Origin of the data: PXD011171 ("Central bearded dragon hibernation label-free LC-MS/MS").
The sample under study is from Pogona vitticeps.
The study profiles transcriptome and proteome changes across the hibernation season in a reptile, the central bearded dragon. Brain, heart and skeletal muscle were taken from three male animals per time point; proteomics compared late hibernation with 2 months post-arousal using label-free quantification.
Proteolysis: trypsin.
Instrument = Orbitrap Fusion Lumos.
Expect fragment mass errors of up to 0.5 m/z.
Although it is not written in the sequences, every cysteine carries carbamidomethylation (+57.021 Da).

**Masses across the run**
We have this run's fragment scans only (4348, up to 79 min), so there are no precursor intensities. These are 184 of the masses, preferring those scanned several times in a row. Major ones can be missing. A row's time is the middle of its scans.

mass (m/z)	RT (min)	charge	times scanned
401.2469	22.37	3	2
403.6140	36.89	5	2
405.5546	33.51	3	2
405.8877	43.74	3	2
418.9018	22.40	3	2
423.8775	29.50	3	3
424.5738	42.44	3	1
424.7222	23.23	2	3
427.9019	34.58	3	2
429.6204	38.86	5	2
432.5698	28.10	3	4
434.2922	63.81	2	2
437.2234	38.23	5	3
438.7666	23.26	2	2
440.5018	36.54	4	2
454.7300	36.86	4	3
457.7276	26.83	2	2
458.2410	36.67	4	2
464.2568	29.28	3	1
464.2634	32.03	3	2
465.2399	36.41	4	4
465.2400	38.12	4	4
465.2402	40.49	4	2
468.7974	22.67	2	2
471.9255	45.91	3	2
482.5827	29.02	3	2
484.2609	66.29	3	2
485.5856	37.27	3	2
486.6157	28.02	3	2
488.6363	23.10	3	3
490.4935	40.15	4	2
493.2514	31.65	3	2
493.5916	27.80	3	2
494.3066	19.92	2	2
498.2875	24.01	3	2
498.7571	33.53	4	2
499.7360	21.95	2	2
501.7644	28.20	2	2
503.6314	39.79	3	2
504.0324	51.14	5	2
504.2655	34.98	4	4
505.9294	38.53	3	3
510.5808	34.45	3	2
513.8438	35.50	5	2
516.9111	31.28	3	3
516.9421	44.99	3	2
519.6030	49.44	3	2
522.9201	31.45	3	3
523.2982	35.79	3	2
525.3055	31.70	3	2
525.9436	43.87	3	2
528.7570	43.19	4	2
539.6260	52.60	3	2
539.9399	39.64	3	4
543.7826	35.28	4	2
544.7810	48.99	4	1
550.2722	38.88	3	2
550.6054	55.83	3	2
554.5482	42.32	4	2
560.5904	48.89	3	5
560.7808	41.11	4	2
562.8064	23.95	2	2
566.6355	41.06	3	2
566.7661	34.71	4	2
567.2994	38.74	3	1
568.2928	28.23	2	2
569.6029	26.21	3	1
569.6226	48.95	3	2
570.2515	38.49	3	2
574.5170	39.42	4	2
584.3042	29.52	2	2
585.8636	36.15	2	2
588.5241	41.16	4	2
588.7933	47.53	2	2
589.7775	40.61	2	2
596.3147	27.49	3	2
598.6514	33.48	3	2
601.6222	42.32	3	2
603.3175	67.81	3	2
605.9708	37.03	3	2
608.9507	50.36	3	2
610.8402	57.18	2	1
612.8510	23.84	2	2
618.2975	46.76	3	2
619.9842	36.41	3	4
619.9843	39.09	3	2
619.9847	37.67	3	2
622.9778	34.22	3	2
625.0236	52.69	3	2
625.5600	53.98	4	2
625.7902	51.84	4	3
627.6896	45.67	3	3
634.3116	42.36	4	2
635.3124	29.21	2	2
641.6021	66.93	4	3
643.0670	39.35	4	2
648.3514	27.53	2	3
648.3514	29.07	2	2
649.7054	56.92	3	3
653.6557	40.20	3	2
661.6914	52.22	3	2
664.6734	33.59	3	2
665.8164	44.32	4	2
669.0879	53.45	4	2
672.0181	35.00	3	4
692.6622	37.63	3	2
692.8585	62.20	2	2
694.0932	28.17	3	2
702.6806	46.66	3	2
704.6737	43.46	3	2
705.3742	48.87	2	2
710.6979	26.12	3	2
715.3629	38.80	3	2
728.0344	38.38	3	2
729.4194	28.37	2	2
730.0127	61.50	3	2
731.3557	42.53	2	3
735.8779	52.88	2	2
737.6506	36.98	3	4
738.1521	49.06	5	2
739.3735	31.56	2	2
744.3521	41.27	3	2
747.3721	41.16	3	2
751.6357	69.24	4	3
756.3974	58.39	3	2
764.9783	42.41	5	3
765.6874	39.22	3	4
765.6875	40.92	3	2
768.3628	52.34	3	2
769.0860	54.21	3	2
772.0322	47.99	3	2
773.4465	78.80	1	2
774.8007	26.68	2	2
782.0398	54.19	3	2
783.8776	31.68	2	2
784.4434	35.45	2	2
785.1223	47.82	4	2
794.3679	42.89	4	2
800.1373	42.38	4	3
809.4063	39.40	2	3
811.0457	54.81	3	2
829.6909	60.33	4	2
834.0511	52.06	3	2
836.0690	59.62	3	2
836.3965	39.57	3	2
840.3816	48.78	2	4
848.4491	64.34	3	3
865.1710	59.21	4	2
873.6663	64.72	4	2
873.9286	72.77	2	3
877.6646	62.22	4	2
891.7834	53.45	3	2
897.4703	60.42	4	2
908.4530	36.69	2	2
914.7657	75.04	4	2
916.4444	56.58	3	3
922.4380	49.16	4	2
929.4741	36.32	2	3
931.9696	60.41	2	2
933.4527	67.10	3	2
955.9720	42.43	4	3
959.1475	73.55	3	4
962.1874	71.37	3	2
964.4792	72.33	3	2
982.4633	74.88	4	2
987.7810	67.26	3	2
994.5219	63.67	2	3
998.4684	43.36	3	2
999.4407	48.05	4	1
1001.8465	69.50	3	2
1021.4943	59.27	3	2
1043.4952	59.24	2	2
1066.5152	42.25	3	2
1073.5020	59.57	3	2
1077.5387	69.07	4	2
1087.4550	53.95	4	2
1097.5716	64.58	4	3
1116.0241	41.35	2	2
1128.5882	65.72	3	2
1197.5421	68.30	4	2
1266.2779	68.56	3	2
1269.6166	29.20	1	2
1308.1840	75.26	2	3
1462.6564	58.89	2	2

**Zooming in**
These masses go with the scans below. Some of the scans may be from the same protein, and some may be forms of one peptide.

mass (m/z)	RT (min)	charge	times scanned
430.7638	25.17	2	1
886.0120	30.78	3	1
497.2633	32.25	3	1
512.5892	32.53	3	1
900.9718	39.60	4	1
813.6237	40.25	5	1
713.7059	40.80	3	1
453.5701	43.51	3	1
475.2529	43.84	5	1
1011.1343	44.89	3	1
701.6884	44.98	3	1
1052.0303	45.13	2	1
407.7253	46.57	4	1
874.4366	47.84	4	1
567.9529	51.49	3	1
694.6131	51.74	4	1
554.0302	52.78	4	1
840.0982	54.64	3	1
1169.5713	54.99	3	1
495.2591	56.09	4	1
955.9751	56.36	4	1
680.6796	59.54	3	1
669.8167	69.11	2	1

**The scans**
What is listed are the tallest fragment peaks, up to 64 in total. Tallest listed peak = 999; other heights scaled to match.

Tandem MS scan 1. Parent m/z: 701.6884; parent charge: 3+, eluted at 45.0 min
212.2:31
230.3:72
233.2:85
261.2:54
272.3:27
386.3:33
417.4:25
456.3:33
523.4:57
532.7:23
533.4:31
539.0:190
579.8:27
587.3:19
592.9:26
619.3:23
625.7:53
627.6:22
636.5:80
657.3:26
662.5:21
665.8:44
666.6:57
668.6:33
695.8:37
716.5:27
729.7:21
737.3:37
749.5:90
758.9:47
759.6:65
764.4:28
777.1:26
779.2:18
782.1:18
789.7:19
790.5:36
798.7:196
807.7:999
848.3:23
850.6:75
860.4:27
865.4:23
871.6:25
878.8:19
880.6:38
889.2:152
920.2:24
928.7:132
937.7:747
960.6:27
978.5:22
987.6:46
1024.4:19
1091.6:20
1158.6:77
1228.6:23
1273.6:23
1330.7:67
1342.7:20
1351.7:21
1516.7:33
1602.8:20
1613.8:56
Best match: TKPYPWGDGNHTLLHNPR 99%
Annotation:
272.3  y2+
386.3  y3+
523.4  y4+
636.5  y5+
749.5  y6+
850.6  y7+
987.6  y8+
1158.6  y10+
1273.6  y11+
1330.7  y12+
665.8  y12++
1516.7  y13+
758.9  y13++
1613.8  y14+
807.7  y14++
539.0  y14+++
889.2  y15++
937.7  y16++
230.3  b2+
587.3  b5+
627.6  b11++
798.7  y14-H2O++
928.7  y16-H2O++
212.2  b2-H2O+

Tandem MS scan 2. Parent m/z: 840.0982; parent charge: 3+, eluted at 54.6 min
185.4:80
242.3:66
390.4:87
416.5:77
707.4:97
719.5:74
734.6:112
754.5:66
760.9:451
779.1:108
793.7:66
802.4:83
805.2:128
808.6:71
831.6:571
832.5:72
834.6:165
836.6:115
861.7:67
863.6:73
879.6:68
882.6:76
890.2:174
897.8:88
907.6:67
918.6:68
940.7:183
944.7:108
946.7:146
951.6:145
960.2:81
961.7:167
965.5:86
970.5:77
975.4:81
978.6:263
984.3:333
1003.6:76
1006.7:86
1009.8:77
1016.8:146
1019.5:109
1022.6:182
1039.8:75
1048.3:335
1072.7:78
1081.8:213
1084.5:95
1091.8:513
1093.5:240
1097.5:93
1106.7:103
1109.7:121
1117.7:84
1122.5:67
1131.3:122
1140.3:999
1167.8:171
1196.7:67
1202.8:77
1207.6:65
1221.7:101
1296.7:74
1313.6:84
Best match: KVPQGPPEIYSDTQFPSLQSTAK 90%
Annotation:
734.6  y7+
831.6  y8+
416.5  y8++
978.6  y9+
1106.7  y10+
1207.6  y11+
1097.5  y20++
946.7  b9+
1109.7  b10+
1196.7  b11+
984.3  b18-H2O++
1048.3  b19-H2O++
1091.8  b20-H2O++
918.6  a9+
832.5  y8+ M+1

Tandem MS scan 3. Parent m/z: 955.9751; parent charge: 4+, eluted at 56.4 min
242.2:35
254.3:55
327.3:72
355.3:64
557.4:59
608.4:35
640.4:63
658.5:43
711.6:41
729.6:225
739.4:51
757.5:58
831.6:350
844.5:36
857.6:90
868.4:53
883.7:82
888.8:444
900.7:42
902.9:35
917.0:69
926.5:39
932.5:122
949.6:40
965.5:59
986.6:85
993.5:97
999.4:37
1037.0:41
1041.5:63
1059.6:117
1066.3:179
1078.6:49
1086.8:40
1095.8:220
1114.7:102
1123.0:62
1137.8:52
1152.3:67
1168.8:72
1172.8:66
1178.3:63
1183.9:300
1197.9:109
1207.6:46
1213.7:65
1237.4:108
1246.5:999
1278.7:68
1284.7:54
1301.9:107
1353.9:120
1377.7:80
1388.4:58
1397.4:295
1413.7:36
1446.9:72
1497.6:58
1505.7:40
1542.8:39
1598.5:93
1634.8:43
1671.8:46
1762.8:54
Best match: ASLPSGISDTVSSQPGFGFGEKEEEAVQEKPLEATAK 99%
Annotation:
729.6  y7+
857.6  y8+
986.6  y9+
1114.7  y10+
1213.7  y11+
1284.7  y12+
1413.7  y13+
1542.8  y14+
900.7  y16++
993.5  y18++
1095.8  y20++
1197.9  y22++
1246.5  y23++
831.6  y23+++
1353.9  y25++
1397.4  y26++
1446.9  y27++
1497.6  y28++
1598.5  y30++
1183.9  y34+++
1086.8  y20-H2O++
1237.4  y23-H2O++
254.3  b3-H2O+
608.4  b7-H2O+

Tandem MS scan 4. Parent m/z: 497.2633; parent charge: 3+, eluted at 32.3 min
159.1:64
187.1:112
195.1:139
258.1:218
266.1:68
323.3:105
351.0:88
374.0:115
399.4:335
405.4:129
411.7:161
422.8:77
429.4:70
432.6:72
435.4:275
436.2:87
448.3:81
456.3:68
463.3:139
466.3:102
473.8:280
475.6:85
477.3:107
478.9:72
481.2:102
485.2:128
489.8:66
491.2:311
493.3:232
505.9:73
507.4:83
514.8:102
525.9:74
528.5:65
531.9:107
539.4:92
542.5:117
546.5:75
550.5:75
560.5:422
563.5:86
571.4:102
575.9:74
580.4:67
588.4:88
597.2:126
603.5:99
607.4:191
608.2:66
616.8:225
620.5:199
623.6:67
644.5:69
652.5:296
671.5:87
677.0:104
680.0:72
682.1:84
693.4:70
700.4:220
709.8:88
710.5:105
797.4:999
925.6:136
Best match: ADALGHKPPETTPR 99%
Annotation:
700.4  y6+
797.4  y7+
399.4  y7++
925.6  y8+
463.3  y8++
531.9  y9++
560.5  y10++
616.8  y11++
652.5  y12++
709.8  y13++
187.1  b2+
258.1  b3+
693.4  b7+
456.3  y4-H2O+
550.5  b11-H2O++
159.1  a2+
435.4  b9-H2O++ or y12+++
491.2  precursor-H2O+++

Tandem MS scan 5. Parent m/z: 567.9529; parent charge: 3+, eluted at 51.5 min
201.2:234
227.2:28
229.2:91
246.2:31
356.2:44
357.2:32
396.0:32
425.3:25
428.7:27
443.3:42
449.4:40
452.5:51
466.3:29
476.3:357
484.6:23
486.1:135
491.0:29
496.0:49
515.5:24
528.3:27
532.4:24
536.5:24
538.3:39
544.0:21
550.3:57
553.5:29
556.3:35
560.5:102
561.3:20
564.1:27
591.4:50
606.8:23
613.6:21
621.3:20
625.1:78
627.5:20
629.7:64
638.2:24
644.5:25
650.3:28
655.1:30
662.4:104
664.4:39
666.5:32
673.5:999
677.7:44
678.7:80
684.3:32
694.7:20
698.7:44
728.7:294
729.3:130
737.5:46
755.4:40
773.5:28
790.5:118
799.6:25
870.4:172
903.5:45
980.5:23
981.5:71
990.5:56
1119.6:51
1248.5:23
Best match: DLQPEESIKADPFGR 99%
Annotation:
476.3  y4+
591.4  y5+
662.4  y6+
790.5  y7+
396.0  y7++
903.5  y8+
452.5  y8++
990.5  y9+
496.0  y9++
1119.6  y10+
560.5  y10++
625.1  y11++
673.5  y12++
737.5  y13++
229.2  b2+
644.5  y6-H2O+
773.5  y7-NH3+
728.7  y13-H2O++
486.1  y13-H2O+++
201.2  a2+
684.3  a6+

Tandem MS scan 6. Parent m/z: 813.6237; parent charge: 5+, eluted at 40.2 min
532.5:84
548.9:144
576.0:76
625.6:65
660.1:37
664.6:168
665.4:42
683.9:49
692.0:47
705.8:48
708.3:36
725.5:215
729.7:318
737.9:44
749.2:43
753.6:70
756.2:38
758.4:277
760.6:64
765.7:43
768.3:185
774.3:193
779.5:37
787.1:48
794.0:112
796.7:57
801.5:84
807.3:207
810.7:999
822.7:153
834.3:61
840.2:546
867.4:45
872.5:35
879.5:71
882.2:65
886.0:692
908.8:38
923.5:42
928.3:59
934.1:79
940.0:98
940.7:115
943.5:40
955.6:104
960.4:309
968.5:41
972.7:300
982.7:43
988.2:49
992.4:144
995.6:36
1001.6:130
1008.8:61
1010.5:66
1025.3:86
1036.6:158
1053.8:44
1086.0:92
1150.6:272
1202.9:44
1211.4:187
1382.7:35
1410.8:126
Best match: VQTDRPIPENPYHSKPRPPPNPPAEGELKPSRYGSR 90%
Annotation:
725.5  y6+
532.5  y9++
625.6  y11++
1025.3  y19++
768.3  y21+++
886.0  y24+++
1086.0  y29+++
1036.6  b9+
1150.6  b10+
576.0  b10++
1410.8  b12+
882.2  b15++
1211.4  b21++
1001.6  b27+++
774.3  y14++ or b13++
822.7  y7+ or y15++
840.2  y23+++ or b22+++

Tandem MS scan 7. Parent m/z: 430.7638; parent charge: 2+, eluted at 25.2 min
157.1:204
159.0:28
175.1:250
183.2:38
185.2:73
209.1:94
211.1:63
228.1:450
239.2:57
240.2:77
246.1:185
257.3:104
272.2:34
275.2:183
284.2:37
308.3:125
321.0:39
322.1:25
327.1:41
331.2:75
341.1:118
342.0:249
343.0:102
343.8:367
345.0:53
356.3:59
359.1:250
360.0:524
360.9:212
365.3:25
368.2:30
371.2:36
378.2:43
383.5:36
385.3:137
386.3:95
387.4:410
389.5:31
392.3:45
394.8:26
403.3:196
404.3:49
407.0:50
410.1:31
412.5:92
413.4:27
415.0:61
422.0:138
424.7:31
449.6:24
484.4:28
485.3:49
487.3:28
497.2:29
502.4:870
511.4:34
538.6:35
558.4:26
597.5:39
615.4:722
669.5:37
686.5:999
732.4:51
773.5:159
Best match: SSAIVQKK 99%
Annotation:
275.2  y2+
403.3  y3+
502.4  y4+
615.4  y5+
308.3  y5++
686.5  y6+
343.8  y6++
773.5  y7+
387.4  y7++
175.1  b2+
246.1  b3+
359.1  b4+
257.3  y2-H2O+
385.3  y3-H2O+
485.3  y4-NH3+
597.5  y5-H2O+
669.5  y6-NH3+
157.1  b2-H2O+
228.1  b3-H2O+
331.2  a4+
422.0  precursor-H2O++
404.3  y3+ M+1

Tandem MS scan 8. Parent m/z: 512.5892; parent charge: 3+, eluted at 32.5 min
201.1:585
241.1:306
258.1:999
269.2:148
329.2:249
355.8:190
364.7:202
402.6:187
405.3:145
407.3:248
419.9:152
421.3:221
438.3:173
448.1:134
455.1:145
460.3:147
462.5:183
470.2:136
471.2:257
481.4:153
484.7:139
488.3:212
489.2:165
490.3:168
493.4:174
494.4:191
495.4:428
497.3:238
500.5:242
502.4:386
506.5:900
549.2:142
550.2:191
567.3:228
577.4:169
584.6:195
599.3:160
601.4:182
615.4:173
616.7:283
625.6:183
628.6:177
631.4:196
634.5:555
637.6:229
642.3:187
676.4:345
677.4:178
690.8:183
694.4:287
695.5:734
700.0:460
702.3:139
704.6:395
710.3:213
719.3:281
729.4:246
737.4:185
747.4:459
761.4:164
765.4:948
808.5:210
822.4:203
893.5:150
Best match: HMSDKEIQEYKK 99%
Annotation:
438.3  y3+
567.3  y4+
808.5  y6+
634.5  y10++
700.0  y11++
269.2  b2+
471.2  b4+
599.3  b5+
364.7  b6++
631.4  b10++
241.1  a2+
695.5  y5+ or b11++

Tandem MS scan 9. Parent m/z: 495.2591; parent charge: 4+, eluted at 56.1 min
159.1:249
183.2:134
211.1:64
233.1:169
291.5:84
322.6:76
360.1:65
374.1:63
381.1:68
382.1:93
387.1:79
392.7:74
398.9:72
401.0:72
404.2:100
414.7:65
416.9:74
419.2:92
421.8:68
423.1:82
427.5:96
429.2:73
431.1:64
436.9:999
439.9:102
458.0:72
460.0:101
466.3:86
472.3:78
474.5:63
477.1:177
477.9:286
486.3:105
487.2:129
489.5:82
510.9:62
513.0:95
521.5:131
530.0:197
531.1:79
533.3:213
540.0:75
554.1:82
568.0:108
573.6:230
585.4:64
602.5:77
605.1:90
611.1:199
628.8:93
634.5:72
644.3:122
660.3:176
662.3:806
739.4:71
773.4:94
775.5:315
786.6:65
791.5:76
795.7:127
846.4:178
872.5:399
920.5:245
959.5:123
Best match: FLKLCEEWPIEETKR 99%
Annotation:
404.2  y3+
533.3  y4+
662.3  y5+
775.5  y6+
872.5  y7+
436.9  y7++
291.5  y7+++
530.0  y8++
439.9  y10+++
795.7  y12++
573.6  y13+++
611.1  y14+++
791.5  b6+
920.5  b7+
554.1  b8++
602.5  b9++
585.4  y9-H2O++
773.4  b6-H2O+
233.1  a2+
644.3  b5-H2O+ or y5-H2O+
159.1  imm W

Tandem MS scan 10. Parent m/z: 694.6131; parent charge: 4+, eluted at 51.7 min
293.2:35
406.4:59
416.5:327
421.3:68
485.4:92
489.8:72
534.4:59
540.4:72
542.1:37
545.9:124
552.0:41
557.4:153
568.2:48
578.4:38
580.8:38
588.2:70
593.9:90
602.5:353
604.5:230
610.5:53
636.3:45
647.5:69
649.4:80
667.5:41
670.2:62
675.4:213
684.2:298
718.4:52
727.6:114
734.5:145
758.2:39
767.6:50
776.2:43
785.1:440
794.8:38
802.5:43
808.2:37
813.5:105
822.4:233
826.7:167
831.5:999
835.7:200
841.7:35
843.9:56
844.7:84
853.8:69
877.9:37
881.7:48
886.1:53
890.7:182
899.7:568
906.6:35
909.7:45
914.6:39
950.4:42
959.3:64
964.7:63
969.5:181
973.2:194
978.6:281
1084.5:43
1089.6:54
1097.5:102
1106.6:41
Compared with scan 2, this peptide measures about 257.15 Da heavier. The peaks in common include that scan's y7+, y8+, y8++, y9+, y10+ and y20++.
Best match: TRKVPQGPPEIYSDTQFPSLQSTAK 99%
Annotation:
406.4  y4+
534.4  y5+
647.5  y6+
734.5  y7+
831.5  y8+
416.5  y8++
978.6  y9+
1106.6  y10+
604.5  y11++
1097.5  y20++
485.4  b4+
767.6  b7+
545.9  b10++
602.5  b11++
684.2  b12++
727.6  b13++
785.1  b14++
835.7  b15++
557.4  b15+++
899.7  b16++
973.2  b17++
813.5  y8-H2O+
826.7  b15-H2O++
890.7  b16-H2O++

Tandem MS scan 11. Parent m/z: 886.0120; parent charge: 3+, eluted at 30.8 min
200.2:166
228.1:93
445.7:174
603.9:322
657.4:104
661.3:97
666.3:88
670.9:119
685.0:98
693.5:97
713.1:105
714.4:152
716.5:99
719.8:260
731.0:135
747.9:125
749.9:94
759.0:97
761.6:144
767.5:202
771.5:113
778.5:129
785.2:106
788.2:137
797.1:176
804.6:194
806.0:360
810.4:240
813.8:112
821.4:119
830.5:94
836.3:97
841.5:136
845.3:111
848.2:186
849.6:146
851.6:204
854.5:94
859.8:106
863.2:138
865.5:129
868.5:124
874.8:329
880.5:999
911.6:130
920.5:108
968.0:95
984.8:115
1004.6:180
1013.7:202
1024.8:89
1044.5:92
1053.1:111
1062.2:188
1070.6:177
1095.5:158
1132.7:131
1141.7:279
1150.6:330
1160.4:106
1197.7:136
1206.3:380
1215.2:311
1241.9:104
Best match: NLECNGENDCEDNSDERNCRR 99%
Annotation:
445.7  y6++
661.3  y10++
806.0  y12++
863.2  y13++
920.5  y14++
984.8  y15++
1013.7  y16++
1070.6  y17++
1150.6  y18++
767.5  y18+++
1215.2  y19++
810.4  y19+++
848.2  y20+++
228.1  b2+
1241.9  b20++
874.8  b15-H2O++
603.9  b10++ or y9++
1206.3  y9+ or b10+

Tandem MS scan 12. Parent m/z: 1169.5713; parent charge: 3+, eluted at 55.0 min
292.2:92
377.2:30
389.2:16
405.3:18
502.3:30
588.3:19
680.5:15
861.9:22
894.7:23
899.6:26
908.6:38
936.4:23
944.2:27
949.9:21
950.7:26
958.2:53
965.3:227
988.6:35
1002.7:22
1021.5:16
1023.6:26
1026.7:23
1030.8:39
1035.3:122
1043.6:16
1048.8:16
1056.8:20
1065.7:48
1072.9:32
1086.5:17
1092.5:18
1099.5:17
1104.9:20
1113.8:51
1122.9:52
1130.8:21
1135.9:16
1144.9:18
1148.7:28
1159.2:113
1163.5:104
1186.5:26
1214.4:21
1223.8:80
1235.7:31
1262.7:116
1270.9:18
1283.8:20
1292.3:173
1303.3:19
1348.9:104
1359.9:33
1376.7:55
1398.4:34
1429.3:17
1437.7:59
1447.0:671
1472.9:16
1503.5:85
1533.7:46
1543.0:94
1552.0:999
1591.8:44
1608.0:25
Best match: AGYIPIPVIHEGAENRQQPSYYSGYQPGMQR 98%
Annotation:
588.3  y5+
936.4  y8+
1023.6  y9+
1186.5  y10+
1533.7  y13+
1030.8  y17++
1130.8  y19++
1159.2  y20++
1223.8  y21++
1292.3  y22++
861.9  y22+++
1348.9  y23++
899.6  y23+++
1398.4  y24++
1447.0  y25++
1503.5  y26++
1002.7  y26+++
1552.0  y27++
1035.3  y27+++
292.2  b3+
405.3  b4+
502.3  b5+
1437.7  y25-H2O++
1543.0  y27-H2O++
377.2  a4+
1163.5  precursor-H2O+++

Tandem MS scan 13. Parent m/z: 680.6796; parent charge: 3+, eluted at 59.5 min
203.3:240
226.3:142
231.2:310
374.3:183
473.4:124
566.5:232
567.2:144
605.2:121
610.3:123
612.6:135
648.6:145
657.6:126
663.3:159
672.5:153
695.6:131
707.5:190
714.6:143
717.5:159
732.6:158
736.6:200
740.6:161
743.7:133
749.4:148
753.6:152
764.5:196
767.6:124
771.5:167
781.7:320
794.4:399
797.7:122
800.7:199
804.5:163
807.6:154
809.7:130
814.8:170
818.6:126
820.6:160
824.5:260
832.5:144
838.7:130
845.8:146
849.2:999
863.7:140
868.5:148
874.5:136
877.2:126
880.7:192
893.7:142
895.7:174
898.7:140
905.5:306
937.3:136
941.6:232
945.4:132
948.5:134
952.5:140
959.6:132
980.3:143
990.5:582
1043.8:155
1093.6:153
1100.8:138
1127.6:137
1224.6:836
Best match: MVIPEFVPHPVPEYTER 99%
Annotation:
794.4  y6+
990.5  y8+
1127.6  y9+
1224.6  y10+
800.7  y13++
849.2  y14++
905.5  y15++
231.2  b2+
717.5  b6+
672.5  b12++
818.6  b14++
809.7  b14-H2O++
203.3  y3++ or a2+

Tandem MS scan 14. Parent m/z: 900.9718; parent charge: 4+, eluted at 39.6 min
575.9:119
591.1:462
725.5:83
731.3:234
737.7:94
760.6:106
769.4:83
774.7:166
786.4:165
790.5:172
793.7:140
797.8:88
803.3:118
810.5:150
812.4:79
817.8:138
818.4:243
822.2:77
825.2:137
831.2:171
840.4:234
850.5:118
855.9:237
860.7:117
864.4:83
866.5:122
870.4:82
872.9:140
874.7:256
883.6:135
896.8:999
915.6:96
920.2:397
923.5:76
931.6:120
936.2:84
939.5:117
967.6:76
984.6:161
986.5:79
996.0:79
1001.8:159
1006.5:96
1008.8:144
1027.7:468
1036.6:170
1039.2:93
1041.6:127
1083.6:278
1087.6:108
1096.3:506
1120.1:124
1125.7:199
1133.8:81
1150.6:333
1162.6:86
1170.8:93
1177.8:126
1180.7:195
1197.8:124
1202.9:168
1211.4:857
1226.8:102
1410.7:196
Relative to scan 6, the neutral mass is about 463.22 Da lighter. Recurring here: that scan's b9+, b10+, b12+ and b21++.
Best match: VQTDRPIPENPYHSKPRPPPNPPAEGELKPSR 99%
Annotation:
786.4  y7+
915.6  y8+
986.5  y9+
1083.6  y10+
1180.7  y11+
591.1  y11++
920.2  y17++
1027.7  y19++
1096.3  y20++
1177.8  y21++
810.5  b7+
1036.6  b9+
1150.6  b10+
1410.7  b12+
774.7  b13++
1008.8  b17++
1211.4  b21++
1162.6  y11-H2O+
896.8  precursor-H2O++++

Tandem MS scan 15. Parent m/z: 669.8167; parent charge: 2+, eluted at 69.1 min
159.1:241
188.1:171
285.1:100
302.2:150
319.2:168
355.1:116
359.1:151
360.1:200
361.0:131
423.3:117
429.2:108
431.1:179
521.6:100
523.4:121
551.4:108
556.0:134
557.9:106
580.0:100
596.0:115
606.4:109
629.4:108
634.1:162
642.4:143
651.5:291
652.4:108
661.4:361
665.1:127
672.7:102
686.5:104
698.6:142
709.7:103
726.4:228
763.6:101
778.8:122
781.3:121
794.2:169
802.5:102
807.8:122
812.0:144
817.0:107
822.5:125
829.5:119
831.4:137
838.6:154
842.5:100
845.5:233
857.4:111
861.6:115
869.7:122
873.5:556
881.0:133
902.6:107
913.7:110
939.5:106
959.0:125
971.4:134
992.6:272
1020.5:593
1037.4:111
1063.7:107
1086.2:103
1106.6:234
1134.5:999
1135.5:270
Best match: YGSRVYFFNW 55%
Annotation:
319.2  y2+
726.4  b6+
873.5  b7+
1020.5  b8+
1134.5  b9+
845.5  a7+
159.1  imm W
1135.5  b9+ M+1

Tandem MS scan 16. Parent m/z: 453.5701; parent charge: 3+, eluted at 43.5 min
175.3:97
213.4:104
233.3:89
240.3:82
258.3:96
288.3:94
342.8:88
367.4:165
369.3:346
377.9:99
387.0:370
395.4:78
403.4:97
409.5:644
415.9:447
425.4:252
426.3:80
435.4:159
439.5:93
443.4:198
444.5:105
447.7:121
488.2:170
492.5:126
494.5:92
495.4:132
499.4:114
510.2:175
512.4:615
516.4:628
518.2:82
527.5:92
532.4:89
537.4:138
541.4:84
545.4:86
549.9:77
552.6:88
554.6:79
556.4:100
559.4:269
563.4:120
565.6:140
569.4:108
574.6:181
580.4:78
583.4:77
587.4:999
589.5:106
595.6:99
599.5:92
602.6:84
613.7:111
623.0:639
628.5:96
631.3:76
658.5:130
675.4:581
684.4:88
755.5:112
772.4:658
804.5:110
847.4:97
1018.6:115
Best match: RPDFAPYSHLR 99%
Annotation:
175.3  y1+
288.3  y2+
425.4  y3+
213.4  y3++
512.4  y4+
675.4  y5+
772.4  y6+
387.0  y6++
369.3  b3+
516.4  b4+
587.4  b5+
684.4  b6+
342.8  b6++
847.4  b7+
495.4  y4-NH3+
755.5  y6-NH3+
569.4  b5-H2O+
527.5  b9-H2O++
447.7  precursor-H2O+++
426.3  y3+ M+1

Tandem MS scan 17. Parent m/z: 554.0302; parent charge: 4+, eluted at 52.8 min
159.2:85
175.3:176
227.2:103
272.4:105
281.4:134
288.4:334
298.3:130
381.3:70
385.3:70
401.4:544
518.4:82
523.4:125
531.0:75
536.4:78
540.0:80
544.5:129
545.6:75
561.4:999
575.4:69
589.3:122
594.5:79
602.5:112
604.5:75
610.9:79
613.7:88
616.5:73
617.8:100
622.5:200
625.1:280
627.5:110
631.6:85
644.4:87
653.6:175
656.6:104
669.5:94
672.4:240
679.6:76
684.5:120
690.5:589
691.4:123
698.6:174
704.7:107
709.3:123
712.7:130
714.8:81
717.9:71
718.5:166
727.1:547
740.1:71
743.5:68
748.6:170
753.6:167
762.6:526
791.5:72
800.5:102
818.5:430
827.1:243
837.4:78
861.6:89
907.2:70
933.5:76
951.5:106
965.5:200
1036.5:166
Best match: AAWGHVSKNPEAFGAECLIR 99%
Annotation:
175.3  y1+
288.4  y2+
401.4  y3+
561.4  y4+
281.4  y4++
690.5  y5+
381.3  y6++
818.5  y7+
965.5  y8+
523.4  b5+
622.5  b6+
951.5  b9+
589.3  b11++
625.1  b12++
698.6  b13++
727.1  b14++
762.6  b15++
827.1  b16++
907.2  b17++
672.4  y5-H2O+
743.5  y6-H2O+
933.5  b9-H2O+
594.5  a6+
159.2  imm W

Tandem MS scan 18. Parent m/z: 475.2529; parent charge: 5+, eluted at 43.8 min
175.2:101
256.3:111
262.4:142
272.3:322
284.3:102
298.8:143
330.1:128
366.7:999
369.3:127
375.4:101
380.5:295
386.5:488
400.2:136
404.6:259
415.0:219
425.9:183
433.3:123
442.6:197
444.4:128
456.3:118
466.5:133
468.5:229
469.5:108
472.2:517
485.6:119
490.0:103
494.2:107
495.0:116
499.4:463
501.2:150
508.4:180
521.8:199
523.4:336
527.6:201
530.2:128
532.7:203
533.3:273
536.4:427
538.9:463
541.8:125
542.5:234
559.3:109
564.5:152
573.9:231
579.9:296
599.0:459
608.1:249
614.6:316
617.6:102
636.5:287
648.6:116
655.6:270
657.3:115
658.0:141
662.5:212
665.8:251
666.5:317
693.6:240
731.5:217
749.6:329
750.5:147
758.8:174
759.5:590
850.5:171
Relative to scan 1, this peptide measures about 269.18 Da heavier. Shared peaks include that scan's y2+, y3+, y4+, y5+, y6+, y7+ and y14+++. Moved by the same mass: scan 1's b2+ to 499.4 (b4+ here).
Best match: IRTKPYPWGDGNHTLLHNPR 99%
Annotation:
175.2  y1+
272.3  y2+
386.5  y3+
523.4  y4+
262.4  y4++
636.5  y5+
749.6  y6+
850.5  y7+
538.9  y14+++
499.4  b4+
298.8  b5++
380.5  b6++
608.1  b10++
693.6  b12++
369.3  y3-NH3+
599.0  b10-H2O++
579.9  y10++ or b15+++
731.5  y6-H2O+ or a6+
750.5  y6+ M+1

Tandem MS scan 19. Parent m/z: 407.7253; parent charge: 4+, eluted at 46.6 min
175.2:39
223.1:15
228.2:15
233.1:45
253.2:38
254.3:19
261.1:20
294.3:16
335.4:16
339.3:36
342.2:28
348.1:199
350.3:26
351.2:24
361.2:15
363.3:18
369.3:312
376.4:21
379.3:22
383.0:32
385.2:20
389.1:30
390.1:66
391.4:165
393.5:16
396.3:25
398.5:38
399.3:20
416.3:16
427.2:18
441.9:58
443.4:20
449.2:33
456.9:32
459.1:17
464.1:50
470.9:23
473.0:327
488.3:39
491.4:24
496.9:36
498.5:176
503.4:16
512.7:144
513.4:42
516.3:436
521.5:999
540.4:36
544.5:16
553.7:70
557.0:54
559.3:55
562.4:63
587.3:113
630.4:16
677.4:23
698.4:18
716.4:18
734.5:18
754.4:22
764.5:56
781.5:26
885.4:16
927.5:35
Compared with scan 16, the neutral mass is about 269.18 Da heavier. Shared peaks include that scan's b3+, b4+, b5+ and y1+. Moved by the same mass, divided by the ion's charge: scan 16's y4+ to 781.5 (y6+ here), y6++ to 521.5 (y8++ here).
Best match: RPDFAPYSHLRIR 99%
Annotation:
175.2  y1+
781.5  y6+
391.4  y6++
473.0  y7++
521.5  y8++
557.0  y9++
369.3  b3+
516.3  b4+
587.3  b5+
540.4  y4-NH3+
677.4  y5-NH3+
764.5  y6-NH3+
927.5  y7-NH3+
559.3  a5+
348.1  y8+++ or y5++
512.7  y8-NH3++ or y8-H2O++

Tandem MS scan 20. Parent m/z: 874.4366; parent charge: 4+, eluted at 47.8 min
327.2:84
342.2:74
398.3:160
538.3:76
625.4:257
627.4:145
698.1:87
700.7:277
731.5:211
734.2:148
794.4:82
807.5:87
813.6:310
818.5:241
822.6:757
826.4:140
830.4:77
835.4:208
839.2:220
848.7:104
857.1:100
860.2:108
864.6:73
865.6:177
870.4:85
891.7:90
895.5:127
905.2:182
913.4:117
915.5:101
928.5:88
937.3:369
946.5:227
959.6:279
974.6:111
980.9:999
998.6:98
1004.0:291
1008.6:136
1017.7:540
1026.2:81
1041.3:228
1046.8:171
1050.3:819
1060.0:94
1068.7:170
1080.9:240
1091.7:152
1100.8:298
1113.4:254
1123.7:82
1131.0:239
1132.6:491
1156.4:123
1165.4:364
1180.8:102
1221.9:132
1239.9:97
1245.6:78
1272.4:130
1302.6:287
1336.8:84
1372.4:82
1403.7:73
Best match: SAPTQAPVAETIETPEPVQSGM[Oxidation]VYRPPGAREGR 85%
Annotation:
731.5  y13++
937.3  y17++
1050.3  y19++
1100.8  y20++
1165.4  y21++
1221.9  y22++
1272.4  y23++
848.7  y23+++
1336.8  y24++
891.7  y24+++
1372.4  y25++
915.5  y25+++
980.9  y27+++
1080.9  y30+++
1017.7  b20++
627.4  y6-H2O+
538.3  b6-H2O+
1008.6  b20-H2O++
625.4  a7+ or y17+++
734.2  y20+++ or b8-H2O+
839.2  y8+ or y15++

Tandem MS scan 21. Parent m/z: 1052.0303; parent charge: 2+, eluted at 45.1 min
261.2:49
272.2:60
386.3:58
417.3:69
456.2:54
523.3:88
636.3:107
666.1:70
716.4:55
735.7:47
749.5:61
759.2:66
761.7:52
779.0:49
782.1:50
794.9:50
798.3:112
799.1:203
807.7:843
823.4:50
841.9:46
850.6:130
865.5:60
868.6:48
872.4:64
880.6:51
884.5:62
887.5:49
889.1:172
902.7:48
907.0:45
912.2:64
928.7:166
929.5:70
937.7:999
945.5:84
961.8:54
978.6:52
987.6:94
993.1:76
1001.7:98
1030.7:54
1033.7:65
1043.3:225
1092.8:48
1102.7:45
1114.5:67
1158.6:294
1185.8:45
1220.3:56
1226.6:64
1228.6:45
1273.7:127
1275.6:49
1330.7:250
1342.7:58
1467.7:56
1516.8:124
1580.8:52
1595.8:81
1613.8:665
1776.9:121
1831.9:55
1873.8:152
Same neutral mass as scan 1, in a different charge state and at about the same time. The peaks in common include scan 1's y11+, y12+, y12++, y13+, y14+, y14++, y15++ and y16++.
Best match: TKPYPWGDGNHTLLHNPR 99%
Annotation:
272.2  y2+
386.3  y3+
523.3  y4+
636.3  y5+
749.5  y6+
850.6  y7+
987.6  y8+
1158.6  y10+
1273.7  y11+
1330.7  y12+
666.1  y12++
1516.8  y13+
1613.8  y14+
807.7  y14++
1776.9  y15+
889.1  y15++
1873.8  y16+
937.7  y16++
1001.7  y17++
945.5  b8+
1467.7  b13+
1580.8  b14+
1831.9  b16+
1595.8  y14-H2O+
928.7  y16-H2O++
1043.3  precursor-H2O++

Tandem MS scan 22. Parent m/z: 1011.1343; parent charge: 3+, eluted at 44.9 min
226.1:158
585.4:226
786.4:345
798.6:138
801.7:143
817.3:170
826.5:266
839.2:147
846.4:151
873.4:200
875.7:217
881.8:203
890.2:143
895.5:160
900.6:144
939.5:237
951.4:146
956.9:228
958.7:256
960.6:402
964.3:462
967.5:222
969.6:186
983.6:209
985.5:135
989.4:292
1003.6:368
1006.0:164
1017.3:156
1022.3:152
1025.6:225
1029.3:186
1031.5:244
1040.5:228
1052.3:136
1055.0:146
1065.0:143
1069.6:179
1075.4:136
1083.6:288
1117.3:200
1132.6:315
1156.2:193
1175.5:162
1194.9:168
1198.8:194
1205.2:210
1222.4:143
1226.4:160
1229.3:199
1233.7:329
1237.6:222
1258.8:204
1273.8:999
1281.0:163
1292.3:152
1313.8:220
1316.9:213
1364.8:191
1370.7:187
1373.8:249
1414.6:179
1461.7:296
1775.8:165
Best match: GVQNSPSESLKEGPCPMTTASSPGCVPTR 99%
Annotation:
786.4  y7+
873.4  y8+
960.6  y9+
1031.5  y10+
1132.6  y11+
1233.7  y12+
1364.8  y13+
1461.7  y14+
1775.8  y17+
1017.3  y19++
1117.3  y21++
817.3  y23+++
1273.8  y24++
1313.8  b13+
1281.0  b25++

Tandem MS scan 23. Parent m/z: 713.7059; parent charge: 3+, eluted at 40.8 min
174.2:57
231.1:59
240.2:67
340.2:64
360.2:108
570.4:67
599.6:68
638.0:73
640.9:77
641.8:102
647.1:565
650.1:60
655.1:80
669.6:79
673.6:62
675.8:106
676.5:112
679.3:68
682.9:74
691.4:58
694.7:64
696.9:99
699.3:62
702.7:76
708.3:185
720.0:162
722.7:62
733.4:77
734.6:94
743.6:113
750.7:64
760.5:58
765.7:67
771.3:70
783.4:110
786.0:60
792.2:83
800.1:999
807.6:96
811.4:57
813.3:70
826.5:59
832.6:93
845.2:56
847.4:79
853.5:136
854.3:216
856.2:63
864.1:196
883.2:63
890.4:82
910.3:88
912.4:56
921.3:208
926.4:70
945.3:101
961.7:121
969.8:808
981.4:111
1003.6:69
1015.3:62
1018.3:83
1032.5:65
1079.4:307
Best match: NSPNQPQVRDGNVGYPKLR 99%
Annotation:
676.5  y5+
733.4  y6+
832.6  y7+
1003.6  y9+
638.0  y11++
800.1  y14++
864.1  y15++
921.3  y16++
969.8  y17++
647.1  y17+++
675.8  y18+++
926.4  b17++
847.4  b8-H2O+
853.5  b16-H2O++
174.2  a2+

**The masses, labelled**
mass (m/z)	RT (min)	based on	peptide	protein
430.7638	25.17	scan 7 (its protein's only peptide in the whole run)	SSAIVQKK	NDUFS7 (rests on one peptide)
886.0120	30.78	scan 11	NLECNGENDCEDNSDERNCRR	Complement component C6 (A0ABM5FU14)
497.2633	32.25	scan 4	ADALGHKPPETTPR	SEPTIN9
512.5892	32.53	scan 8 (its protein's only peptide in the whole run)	HMSDKEIQEYKK	MTIF3 (rests on one peptide)
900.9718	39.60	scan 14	VQTDRPIPENPYHSKPRPPPNPPAEGELKPSR	NDUFA8
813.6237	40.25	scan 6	VQTDRPIPENPYHSKPRPPPNPPAEGELKPSRYGSR	NDUFA8
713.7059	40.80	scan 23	NSPNQPQVRDGNVGYPKLR	BAG3
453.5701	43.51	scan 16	RPDFAPYSHLR	COX6A2
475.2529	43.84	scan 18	IRTKPYPWGDGNHTLLHNPR	COX6A2
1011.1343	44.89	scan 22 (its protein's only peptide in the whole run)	GVQNSPSESLKEGPCPMTTASSPGCVPTR	AKAP1 (rests on one peptide)
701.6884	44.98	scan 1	TKPYPWGDGNHTLLHNPR	COX6A2
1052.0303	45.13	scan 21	TKPYPWGDGNHTLLHNPR	COX6A2
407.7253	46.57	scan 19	RPDFAPYSHLRIR	COX6A2
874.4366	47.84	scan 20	SAPTQAPVAETIETPEPVQSGM[Oxidation]VYRPPGAREGR	CDV3
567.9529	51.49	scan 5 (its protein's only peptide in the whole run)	DLQPEESIKADPFGR	Galanin peptides (A0ABM5F8F1) (rests on one peptide)
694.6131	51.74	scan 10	TRKVPQGPPEIYSDTQFPSLQSTAK	CDV3
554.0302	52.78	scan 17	AAWGHVSKNPEAFGAECLIR	Hemoglobin subunit alpha-1-like (A0ABM5F137) (or a close relative)
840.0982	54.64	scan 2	KVPQGPPEIYSDTQFPSLQSTAK	CDV3
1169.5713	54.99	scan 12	AGYIPIPVIHEGAENRQQPSYYSGYQPGMQR	BAG3
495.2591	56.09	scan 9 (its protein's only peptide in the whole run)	FLKLCEEWPIEETKR	UQCC2 (rests on one peptide)
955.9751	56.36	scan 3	ASLPSGISDTVSSQPGFGFGEKEEEAVQEKPLEATAK	RTN4
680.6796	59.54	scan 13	MVIPEFVPHPVPEYTER	RTN4
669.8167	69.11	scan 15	YGSRVYFFNW (uncertain)	NDUFA8, if the peptide is right

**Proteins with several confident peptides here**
- Scans 1, 16, 18, 19 and 21: 4 peptides of Cytochrome c oxidase subunit 6A2, mitochondrial (COX6A2, A0A6J0UQL2). These scans cover residues 66-96 of its 111 residues.
- Scans 2, 10 and 20: 3 peptides of Protein CDV3 homolog isoform X1 (CDV3, A0A6J0UI03). These scans cover residues 140-197 of its 244 residues.
- Scans 3 and 13: 2 peptides of Reticulon (RTN4, A0ABM5FDJ8). These scans cover residues 890-906 and 910-946 of its 1355 residues.
- Scans 6 and 14: 2 peptides of NADH dehydrogenase [ubiquinone] 1 alpha subcomplex subunit 8 (NDUFA8, A0ABM5F5D7). These scans cover residues 131-166 of its 172 residues. Scan 15 may belong here too.
- Scans 12 and 23: 2 peptides of BAG family molecular chaperone regulator 3 (BAG3, A0A6J0T4C0). These scans cover residues 72-121 of its 558 residues.